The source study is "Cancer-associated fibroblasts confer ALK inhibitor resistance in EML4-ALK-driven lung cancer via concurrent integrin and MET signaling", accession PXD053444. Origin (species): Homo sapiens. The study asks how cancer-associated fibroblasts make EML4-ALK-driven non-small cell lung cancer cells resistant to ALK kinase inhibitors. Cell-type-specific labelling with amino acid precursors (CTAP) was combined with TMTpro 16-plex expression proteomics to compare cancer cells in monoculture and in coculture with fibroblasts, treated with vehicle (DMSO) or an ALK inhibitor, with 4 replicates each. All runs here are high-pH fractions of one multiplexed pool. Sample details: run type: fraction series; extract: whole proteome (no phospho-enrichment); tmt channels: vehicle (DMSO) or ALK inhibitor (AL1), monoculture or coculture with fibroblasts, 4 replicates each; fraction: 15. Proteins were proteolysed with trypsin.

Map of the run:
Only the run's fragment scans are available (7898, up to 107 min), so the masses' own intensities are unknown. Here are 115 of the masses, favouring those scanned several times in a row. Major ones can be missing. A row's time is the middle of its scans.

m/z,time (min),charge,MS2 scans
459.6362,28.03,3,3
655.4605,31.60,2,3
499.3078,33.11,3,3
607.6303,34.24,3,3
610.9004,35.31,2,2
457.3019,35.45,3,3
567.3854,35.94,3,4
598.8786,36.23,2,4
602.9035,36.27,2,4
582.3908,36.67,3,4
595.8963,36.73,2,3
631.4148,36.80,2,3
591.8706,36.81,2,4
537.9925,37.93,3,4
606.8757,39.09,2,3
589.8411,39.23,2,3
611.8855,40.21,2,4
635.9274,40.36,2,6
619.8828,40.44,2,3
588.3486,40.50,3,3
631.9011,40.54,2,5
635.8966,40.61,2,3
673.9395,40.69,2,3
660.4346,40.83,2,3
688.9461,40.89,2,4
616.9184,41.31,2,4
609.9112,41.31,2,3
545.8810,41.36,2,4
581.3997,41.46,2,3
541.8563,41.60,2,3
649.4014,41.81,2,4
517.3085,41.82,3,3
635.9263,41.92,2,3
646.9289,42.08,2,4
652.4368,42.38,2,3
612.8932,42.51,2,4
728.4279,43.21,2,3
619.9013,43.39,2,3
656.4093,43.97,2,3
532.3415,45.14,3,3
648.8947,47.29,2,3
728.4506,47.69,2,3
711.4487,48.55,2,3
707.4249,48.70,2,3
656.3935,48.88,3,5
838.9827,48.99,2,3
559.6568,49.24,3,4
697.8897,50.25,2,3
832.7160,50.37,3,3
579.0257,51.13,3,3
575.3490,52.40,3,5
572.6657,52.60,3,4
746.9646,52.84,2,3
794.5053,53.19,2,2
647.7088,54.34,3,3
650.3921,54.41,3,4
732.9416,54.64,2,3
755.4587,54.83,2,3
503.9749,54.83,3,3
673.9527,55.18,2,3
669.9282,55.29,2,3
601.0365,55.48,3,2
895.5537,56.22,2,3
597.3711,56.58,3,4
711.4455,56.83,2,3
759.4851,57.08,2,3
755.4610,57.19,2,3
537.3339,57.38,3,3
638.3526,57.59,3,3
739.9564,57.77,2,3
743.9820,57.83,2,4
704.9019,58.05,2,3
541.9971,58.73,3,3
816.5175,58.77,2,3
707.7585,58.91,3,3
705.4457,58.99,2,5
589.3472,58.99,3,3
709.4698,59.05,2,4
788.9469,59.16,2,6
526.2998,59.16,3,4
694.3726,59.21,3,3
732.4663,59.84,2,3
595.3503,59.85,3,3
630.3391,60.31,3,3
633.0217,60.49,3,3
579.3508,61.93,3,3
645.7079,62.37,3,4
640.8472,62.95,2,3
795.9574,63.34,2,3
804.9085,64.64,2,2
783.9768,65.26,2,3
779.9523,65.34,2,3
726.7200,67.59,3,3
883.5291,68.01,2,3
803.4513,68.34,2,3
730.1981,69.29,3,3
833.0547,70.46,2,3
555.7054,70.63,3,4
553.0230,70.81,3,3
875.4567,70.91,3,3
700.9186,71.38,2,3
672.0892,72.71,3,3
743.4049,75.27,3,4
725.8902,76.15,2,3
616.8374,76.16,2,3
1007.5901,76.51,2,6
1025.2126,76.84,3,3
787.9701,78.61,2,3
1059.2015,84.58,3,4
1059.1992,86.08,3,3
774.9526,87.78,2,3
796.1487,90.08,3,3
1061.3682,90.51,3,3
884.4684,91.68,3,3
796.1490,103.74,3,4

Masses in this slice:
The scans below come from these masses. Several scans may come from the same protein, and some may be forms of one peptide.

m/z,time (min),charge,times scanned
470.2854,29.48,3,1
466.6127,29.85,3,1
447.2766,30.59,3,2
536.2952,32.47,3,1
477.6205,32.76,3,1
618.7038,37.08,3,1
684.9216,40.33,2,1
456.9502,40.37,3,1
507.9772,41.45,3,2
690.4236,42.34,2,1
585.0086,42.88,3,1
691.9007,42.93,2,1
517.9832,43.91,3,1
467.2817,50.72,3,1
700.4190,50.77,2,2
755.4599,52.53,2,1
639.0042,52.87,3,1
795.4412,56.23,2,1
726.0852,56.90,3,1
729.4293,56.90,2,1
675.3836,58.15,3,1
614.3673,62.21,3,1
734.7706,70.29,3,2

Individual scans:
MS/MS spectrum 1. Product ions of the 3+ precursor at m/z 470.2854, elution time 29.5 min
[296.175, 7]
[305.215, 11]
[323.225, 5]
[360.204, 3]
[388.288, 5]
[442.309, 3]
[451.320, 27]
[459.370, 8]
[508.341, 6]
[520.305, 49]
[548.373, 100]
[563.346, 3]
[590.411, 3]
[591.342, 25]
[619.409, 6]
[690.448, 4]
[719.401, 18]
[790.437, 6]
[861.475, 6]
Matches: {"[TMTpro]-TNAQAAPK[TMTpro]": "very likely, 90%"}
Ion assignments:
548.373  y2
520.305  b2
451.320  y1
591.342  b3
719.401  b4
305.215  intact tag
619.409  y3
790.437  b5
861.475  b6
690.448  y4
563.346  a3

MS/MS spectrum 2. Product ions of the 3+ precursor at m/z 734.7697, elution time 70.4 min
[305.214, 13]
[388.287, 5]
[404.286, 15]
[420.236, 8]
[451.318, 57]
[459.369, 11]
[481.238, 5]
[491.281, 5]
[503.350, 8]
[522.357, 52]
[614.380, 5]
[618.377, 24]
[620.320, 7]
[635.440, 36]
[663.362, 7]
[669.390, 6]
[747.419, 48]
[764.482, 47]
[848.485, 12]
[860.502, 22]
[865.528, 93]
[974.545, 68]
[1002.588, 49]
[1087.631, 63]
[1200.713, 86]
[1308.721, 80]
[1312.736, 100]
Matches: {"[TMTpro]-VVDELNLLHTELAK[TMTpro]": "near certain, 99%"}
Ion assignments:
865.528  y5
1200.713  b8
974.545  b6
1087.631  b7
451.318  y1
522.357  y2
1002.588  y6
747.419  b4
764.482  y4
635.440  y3
618.377  b3
860.502  b5
404.286  b1
305.214  intact tag
503.350  b2
669.390  b9^2
481.238  internal LHTE

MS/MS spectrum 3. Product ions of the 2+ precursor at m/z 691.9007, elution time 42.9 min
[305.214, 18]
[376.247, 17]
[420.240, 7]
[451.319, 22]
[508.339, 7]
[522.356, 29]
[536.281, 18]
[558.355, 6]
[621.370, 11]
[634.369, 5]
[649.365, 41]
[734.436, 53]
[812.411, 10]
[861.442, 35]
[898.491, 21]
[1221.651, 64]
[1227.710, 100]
Matches: {"[TMTpro]-AC[Carbamidomethyl]LPDAK[TMTpro]": "near certain, 99%"}
Ion assignments:
734.436  y4
649.365  b3
861.442  b5
522.356  y2
451.319  y1
536.281  b2
305.214  intact tag
376.247  b1
621.370  a3

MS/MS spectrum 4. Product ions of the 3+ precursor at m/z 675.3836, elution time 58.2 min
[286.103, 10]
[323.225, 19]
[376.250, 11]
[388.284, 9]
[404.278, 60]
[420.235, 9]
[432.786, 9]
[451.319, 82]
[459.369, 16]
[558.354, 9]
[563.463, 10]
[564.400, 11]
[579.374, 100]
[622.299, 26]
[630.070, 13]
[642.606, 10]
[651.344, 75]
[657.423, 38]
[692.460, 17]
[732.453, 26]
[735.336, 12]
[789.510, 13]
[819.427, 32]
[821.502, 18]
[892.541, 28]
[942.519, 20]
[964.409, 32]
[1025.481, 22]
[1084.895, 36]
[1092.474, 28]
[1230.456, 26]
Matches: {"[TMTpro]-VPGVTDC[Carbamidomethyl]VAEIQK[TMTpro]": "near certain, 99%"}
Ion assignments:
579.374  y2
451.319  y1
404.278  b1
657.423  b4
892.541  y5
821.502  y4
692.460  y3
558.354  b3

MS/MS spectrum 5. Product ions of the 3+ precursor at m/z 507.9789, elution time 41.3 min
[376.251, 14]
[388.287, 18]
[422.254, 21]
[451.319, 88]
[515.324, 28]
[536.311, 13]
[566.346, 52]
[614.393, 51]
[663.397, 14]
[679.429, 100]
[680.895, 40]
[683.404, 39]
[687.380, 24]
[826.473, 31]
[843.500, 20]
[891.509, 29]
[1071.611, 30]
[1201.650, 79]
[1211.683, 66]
Matches: {"[TMTpro]-ARVPDLDK[TMTpro]": "near certain, 99%"}
Ion assignments:
679.429  y3
451.319  y1
566.346  y2
614.393  b3-NH3
826.473  b5-NH3
1071.611  b7
891.509  y5
515.324  b2-NH3
422.254  b5^2
843.500  b5
376.251  b1
536.311  b7^2

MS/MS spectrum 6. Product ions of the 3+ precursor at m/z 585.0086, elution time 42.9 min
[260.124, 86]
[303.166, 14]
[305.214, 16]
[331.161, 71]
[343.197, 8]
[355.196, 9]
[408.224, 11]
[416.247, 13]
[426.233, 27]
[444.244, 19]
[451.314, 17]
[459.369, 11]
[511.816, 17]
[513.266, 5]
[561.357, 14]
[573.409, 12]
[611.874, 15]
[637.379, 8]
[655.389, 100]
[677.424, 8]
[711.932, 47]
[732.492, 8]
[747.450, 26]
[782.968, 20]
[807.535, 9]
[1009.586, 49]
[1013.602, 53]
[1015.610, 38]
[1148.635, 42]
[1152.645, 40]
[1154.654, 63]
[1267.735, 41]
Matches: {"TSAALSTVGSAISRK[TMTpro]": "near certain, 99%"}
Ion assignments:
655.389  y10^2
260.124  b3
331.161  b4
711.932  y11^2
426.233  b5-H2O
747.450  y12^2
782.968  y13^2
444.244  b5
451.314  y1
511.816  y7^2
305.214  intact tag
611.874  y9^2
303.166  a4
416.247  a5
807.535  y4
677.424  y3-NH3
343.197  internal SAAL
513.266  b6-H2O

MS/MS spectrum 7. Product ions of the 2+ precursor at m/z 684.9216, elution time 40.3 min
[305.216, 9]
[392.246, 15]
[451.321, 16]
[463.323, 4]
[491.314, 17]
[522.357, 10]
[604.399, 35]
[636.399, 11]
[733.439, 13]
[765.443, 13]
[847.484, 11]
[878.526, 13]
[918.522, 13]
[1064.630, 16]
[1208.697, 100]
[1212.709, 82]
Matches: {"[TMTpro]-SVIENAK[TMTpro]": "very likely, 95%"}
Ion assignments:
604.399  b3
491.314  b2
451.321  y1
392.246  b1
765.443  y4
733.439  b4
918.522  b6
878.526  y5
636.399  y3
847.484  b5
522.357  y2
305.216  intact tag
463.323  a2

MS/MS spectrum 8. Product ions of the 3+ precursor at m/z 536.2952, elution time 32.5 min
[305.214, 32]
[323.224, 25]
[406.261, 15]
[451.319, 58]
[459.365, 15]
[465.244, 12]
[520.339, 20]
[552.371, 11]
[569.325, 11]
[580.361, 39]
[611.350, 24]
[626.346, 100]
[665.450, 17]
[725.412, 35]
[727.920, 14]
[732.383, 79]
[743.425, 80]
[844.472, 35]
Matches: {"[TMTpro]-TYGHTYEK[TMTpro]": "near certain, 99%"}
Ion assignments:
626.346  b3
743.425  y3
451.319  y1
580.361  y2
725.412  y3-H2O
844.472  y4
305.214  intact tag
406.261  b1
569.325  b2

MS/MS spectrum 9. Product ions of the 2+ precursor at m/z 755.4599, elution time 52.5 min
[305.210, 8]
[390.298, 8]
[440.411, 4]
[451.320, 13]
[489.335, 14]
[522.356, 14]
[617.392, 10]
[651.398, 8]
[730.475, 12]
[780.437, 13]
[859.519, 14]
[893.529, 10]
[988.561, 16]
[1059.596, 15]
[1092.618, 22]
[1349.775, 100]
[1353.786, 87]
Matches: {"[TMTpro]-LAQLEEAK[TMTpro]": "near certain, 99%"}
Ion assignments:
1092.618  y7
988.561  b6
1059.596  b7
859.519  b5
489.335  b2
522.356  y2
780.437  y4
451.320  y1
730.475  b4
617.392  b3
893.529  y5
390.298  a1
651.398  y3

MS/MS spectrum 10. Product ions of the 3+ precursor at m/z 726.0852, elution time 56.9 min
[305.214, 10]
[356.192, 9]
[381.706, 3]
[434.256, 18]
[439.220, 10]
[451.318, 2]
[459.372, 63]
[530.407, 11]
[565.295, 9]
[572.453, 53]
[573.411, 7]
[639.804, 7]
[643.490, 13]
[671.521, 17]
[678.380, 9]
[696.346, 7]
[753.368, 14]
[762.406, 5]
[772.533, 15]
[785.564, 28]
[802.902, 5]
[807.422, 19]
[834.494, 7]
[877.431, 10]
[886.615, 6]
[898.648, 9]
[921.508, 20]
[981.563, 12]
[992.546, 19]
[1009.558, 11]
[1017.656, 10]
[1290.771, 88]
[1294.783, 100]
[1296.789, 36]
Matches: unknown

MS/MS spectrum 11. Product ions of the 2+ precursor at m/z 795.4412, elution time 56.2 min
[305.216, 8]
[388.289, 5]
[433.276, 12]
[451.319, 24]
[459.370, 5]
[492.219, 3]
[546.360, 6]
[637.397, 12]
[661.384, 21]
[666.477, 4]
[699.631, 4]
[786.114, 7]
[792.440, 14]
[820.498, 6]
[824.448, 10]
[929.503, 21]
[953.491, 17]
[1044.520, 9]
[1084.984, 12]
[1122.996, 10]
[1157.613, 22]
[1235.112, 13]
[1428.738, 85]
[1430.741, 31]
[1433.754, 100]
Matches: {"[TMTpro]-QLDYEWK[TMTpro]": "near certain, 99%"}
Ion assignments:
451.319  y1
1157.613  y6
661.384  b3
929.503  y4
953.491  b5
637.397  y2
433.276  b1
824.448  b4
1044.520  y5
305.216  intact tag
546.360  b2

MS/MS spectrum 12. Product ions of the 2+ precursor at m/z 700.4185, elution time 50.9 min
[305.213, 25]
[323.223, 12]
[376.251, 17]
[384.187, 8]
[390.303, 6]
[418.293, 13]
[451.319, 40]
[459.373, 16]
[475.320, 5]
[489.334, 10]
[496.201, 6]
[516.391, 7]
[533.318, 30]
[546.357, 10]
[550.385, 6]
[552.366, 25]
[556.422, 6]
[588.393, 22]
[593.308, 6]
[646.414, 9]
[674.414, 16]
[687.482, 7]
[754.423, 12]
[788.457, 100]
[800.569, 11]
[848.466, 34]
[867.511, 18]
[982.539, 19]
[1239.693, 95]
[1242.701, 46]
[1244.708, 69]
Matches: {"[TMTpro]-LDLSDTK[TMTpro]": "near certain, 98%"}
Ion assignments:
451.319  y1
848.466  b5
533.318  b2
305.213  intact tag
552.366  y2
982.539  y6
867.511  y5
418.293  b1
754.423  y4
646.414  b3
390.303  a1

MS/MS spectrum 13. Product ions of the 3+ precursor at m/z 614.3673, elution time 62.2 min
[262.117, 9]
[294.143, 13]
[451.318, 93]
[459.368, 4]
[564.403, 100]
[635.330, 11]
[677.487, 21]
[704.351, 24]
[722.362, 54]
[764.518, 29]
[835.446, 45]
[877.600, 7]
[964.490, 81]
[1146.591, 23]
Matches: {"[TMTpro]-ESNSLEISLIK[TMTpro]": "near certain, 99%"}
Ion assignments:
564.403  y2
451.318  y1
964.490  b6
722.362  b4
835.446  b5
764.518  y4
704.351  b4-H2O
1146.591  b8-H2O
677.487  y3
635.330  b3
877.600  y5

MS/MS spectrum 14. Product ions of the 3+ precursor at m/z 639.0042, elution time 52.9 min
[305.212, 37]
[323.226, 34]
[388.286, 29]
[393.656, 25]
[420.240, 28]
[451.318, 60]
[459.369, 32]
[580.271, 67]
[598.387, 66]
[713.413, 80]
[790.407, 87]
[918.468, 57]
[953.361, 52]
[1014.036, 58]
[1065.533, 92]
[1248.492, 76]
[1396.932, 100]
Matches: {"[TMTpro]-DC[Carbamidomethyl]PLQFHDFK[TMTpro]": "near certain, 99%"}
Ion assignments:
1065.533  b6
790.407  b4
713.413  y3
580.271  b2
598.387  y2
451.318  y1
918.468  b5
305.212  intact tag
420.240  b1

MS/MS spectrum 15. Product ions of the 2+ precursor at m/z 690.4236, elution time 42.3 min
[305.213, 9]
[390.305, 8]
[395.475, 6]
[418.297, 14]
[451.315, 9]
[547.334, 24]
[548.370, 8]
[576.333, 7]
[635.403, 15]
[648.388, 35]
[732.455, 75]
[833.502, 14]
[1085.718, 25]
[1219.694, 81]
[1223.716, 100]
Matches: {"[TMTpro]-LETPPSK[TMTpro]": "near certain, 99%"}
Ion assignments:
732.455  y4
648.388  b3
547.334  b2
635.403  y3
833.502  y5
418.297  b1
305.213  intact tag
451.315  y1
390.305  a1

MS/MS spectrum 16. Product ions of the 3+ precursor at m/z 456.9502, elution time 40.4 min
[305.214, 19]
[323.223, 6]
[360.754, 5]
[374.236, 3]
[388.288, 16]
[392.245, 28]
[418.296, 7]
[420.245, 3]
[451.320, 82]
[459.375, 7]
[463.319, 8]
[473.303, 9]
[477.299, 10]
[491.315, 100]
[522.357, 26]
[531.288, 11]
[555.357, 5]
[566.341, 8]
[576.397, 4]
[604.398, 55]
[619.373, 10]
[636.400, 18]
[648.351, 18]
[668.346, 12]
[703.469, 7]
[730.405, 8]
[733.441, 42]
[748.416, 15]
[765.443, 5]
The same neutral mass as scan 7, in a different charge state and at about the same time. Recurring here: scan 7's b1, b2, b3, b4, y1, y2, y3 and y4.
Matches: {"[TMTpro]-SVIENAK[TMTpro]": "very likely, 95%"}
Ion assignments:
491.315  b2
451.320  y1
604.398  b3
733.441  b4
392.245  b1
522.357  y2
305.214  intact tag
636.400  y3
748.416  y4-NH3
619.373  y3-NH3
473.303  b2-H2O
463.319  a2
765.443  y4

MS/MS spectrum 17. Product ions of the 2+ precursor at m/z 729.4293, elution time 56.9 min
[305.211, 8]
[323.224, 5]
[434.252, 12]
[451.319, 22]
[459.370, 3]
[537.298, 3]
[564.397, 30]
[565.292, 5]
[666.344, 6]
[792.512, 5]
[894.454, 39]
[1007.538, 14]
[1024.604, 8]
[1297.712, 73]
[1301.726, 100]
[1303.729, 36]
Matches: {"[TMTpro]-EMTLDLK[TMTpro]": "near certain, 99%"}
Ion assignments:
894.454  b5
564.397  y2
451.319  y1
1007.538  b6
434.252  b1
1024.604  y6
666.344  b3
565.292  b2
792.512  y4
537.298  a2

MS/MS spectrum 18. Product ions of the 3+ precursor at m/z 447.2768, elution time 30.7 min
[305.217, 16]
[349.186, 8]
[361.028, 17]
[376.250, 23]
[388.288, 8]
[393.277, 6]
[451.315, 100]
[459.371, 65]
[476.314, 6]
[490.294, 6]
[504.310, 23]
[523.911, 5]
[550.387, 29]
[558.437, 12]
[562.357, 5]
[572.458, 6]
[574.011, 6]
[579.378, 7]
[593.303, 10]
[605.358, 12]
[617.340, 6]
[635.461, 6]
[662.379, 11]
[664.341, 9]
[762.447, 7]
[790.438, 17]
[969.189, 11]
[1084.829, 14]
Matches: {"[TMTpro]-AQTGQVK[TMTpro]": "near certain, 99%"}
Ion assignments:
451.315  y1
550.387  y2
376.250  b1
504.310  b2
790.438  b5
305.217  intact tag
605.358  b3
662.379  b4
762.447  a5
476.314  a2

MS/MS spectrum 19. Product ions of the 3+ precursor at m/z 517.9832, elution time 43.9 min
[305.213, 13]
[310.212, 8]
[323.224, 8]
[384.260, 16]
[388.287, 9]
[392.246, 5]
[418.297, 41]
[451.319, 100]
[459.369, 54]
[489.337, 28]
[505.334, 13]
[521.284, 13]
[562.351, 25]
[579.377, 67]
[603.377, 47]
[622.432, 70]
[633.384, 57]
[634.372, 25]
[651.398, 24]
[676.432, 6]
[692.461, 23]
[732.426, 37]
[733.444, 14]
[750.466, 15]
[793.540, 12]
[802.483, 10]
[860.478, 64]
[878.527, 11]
Matches: {"[TMTpro]-LANEQIQK[TMTpro]": "near certain, 99%"}
Ion assignments:
451.319  y1
579.377  y2
860.478  b5
603.377  b3
418.297  b1
732.426  b4
489.337  b2
562.351  y2-NH3
692.461  y3
305.213  intact tag

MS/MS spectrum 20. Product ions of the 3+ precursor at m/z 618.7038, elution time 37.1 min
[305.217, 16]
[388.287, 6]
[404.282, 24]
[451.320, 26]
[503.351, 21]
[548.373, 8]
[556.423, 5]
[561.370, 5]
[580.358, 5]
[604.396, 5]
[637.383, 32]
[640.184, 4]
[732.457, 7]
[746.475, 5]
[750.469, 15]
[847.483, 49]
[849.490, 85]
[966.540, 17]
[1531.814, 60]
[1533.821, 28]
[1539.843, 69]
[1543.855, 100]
Matches: {"[TMTpro]-VVTQRSEIGEK[TMTpro]": "near certain, 99%"}
Ion assignments:
637.383  y3
451.320  y1
404.282  b1
503.351  b2
966.540  y6
750.469  y4
732.457  b4
604.396  b3
580.358  y2

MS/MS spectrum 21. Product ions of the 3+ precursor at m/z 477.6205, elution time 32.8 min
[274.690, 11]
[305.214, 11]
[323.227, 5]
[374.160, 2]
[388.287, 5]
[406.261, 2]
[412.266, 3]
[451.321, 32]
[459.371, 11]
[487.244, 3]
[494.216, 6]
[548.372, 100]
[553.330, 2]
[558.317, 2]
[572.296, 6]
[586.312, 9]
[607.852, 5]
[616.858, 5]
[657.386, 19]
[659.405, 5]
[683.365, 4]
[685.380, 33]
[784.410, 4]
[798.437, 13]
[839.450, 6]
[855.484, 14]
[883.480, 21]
Matches: {"VVGRC[Carbamidomethyl]LPTPK[TMTpro]": "near certain, 99%"}
Ion assignments:
548.372  y2
685.380  b6
451.321  y1
883.480  b8
657.386  y9-H2O^2
855.484  a8
274.690  y2^2
305.214  intact tag
572.296  b5
616.858  y8^2
607.852  y8-H2O^2
487.244  internal GRC[Carbamidomethyl]L
412.266  b4
374.160  internal GRC[Carbamidomethyl]

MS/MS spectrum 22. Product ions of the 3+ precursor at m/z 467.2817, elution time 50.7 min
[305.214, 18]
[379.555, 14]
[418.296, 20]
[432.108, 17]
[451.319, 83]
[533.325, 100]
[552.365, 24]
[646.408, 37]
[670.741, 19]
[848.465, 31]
Same neutral mass as scan 12, at another charge and at about the same time. The peaks in common include that scan's b1, b2, b3, b5, y1 and y2.
Matches: {"[TMTpro]-LDLSDTK[TMTpro]": "near certain, 99%"}
Ion assignments:
533.325  b2
451.319  y1
646.408  b3
848.465  b5
552.365  y2
418.296  b1
305.214  intact tag

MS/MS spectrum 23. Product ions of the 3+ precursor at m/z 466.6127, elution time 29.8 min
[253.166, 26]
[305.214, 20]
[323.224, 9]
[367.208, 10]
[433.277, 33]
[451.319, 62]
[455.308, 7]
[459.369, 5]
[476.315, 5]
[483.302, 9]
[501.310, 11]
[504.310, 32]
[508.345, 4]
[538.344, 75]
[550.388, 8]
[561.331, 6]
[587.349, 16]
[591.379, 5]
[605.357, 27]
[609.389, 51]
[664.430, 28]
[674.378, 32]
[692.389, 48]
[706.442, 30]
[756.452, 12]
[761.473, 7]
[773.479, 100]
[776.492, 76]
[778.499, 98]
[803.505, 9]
Matches: {"[TMTpro]-QATSPASK[TMTpro]": "near certain, 99%"}
Ion assignments:
451.319  y1
609.389  y3
692.389  b4
433.277  b1
504.310  b2
674.378  b4-H2O
706.442  y4
605.357  b3
305.214  intact tag
587.349  b3-H2O
591.379  y3-H2O
476.315  a2

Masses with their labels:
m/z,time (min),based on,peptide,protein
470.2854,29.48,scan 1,[TMTpro]-TNAQAAPK[TMTpro],-
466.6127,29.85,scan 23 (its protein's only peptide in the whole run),[TMTpro]-QATSPASK[TMTpro],UBTF (rests on one peptide)
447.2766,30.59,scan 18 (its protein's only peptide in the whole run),[TMTpro]-AQTGQVK[TMTpro],ABCC1 (rests on one peptide)
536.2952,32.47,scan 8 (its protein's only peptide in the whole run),[TMTpro]-TYGHTYEK[TMTpro],ARFGEF1 (rests on one peptide)
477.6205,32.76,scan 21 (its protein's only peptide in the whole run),VVGRC[Carbamidomethyl]LPTPK[TMTpro],RPL18A (rests on one peptide)
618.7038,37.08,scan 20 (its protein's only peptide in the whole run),[TMTpro]-VVTQRSEIGEK[TMTpro],CEP170 (rests on one peptide)
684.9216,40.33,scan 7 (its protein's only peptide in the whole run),[TMTpro]-SVIENAK[TMTpro],IMMT (or a close relative) (rests on one peptide)
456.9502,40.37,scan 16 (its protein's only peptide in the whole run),[TMTpro]-SVIENAK[TMTpro],IMMT (or a close relative) (rests on one peptide)
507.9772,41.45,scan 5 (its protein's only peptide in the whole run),[TMTpro]-ARVPDLDK[TMTpro],GABARAPL1 (rests on one peptide)
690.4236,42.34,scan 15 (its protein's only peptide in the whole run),[TMTpro]-LETPPSK[TMTpro],NUP214 (rests on one peptide)
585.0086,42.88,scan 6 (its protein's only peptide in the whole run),TSAALSTVGSAISRK[TMTpro],TPD52L2 (rests on one peptide)
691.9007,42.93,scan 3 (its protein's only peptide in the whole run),[TMTpro]-AC[Carbamidomethyl]LPDAK[TMTpro],PRORP (rests on one peptide)
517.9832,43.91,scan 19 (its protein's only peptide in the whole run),[TMTpro]-LANEQIQK[TMTpro],ANTXR2 (rests on one peptide)
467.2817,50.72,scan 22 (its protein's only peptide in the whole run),[TMTpro]-LDLSDTK[TMTpro],RDH11 (or a close relative) (rests on one peptide)
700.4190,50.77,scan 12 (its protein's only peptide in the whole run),[TMTpro]-LDLSDTK[TMTpro],RDH11 (or a close relative) (rests on one peptide)
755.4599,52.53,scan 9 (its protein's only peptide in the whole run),[TMTpro]-LAQLEEAK[TMTpro],ATP5PB (rests on one peptide)
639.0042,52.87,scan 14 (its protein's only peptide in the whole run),[TMTpro]-DC[Carbamidomethyl]PLQFHDFK[TMTpro],TADA3 (rests on one peptide)
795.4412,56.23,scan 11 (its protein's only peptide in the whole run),[TMTpro]-QLDYEWK[TMTpro],PRKAA1 (rests on one peptide)
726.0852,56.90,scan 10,no label,-
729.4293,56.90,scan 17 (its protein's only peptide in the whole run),[TMTpro]-EMTLDLK[TMTpro],MIA3 (rests on one peptide)
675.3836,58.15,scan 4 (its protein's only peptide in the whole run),[TMTpro]-VPGVTDC[Carbamidomethyl]VAEIQK[TMTpro],BPTF (rests on one peptide)
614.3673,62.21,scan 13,[TMTpro]-ESNSLEISLIK[TMTpro],NUDCD1
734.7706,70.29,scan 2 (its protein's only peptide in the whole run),[TMTpro]-VVDELNLLHTELAK[TMTpro],APPL2 (rests on one peptide)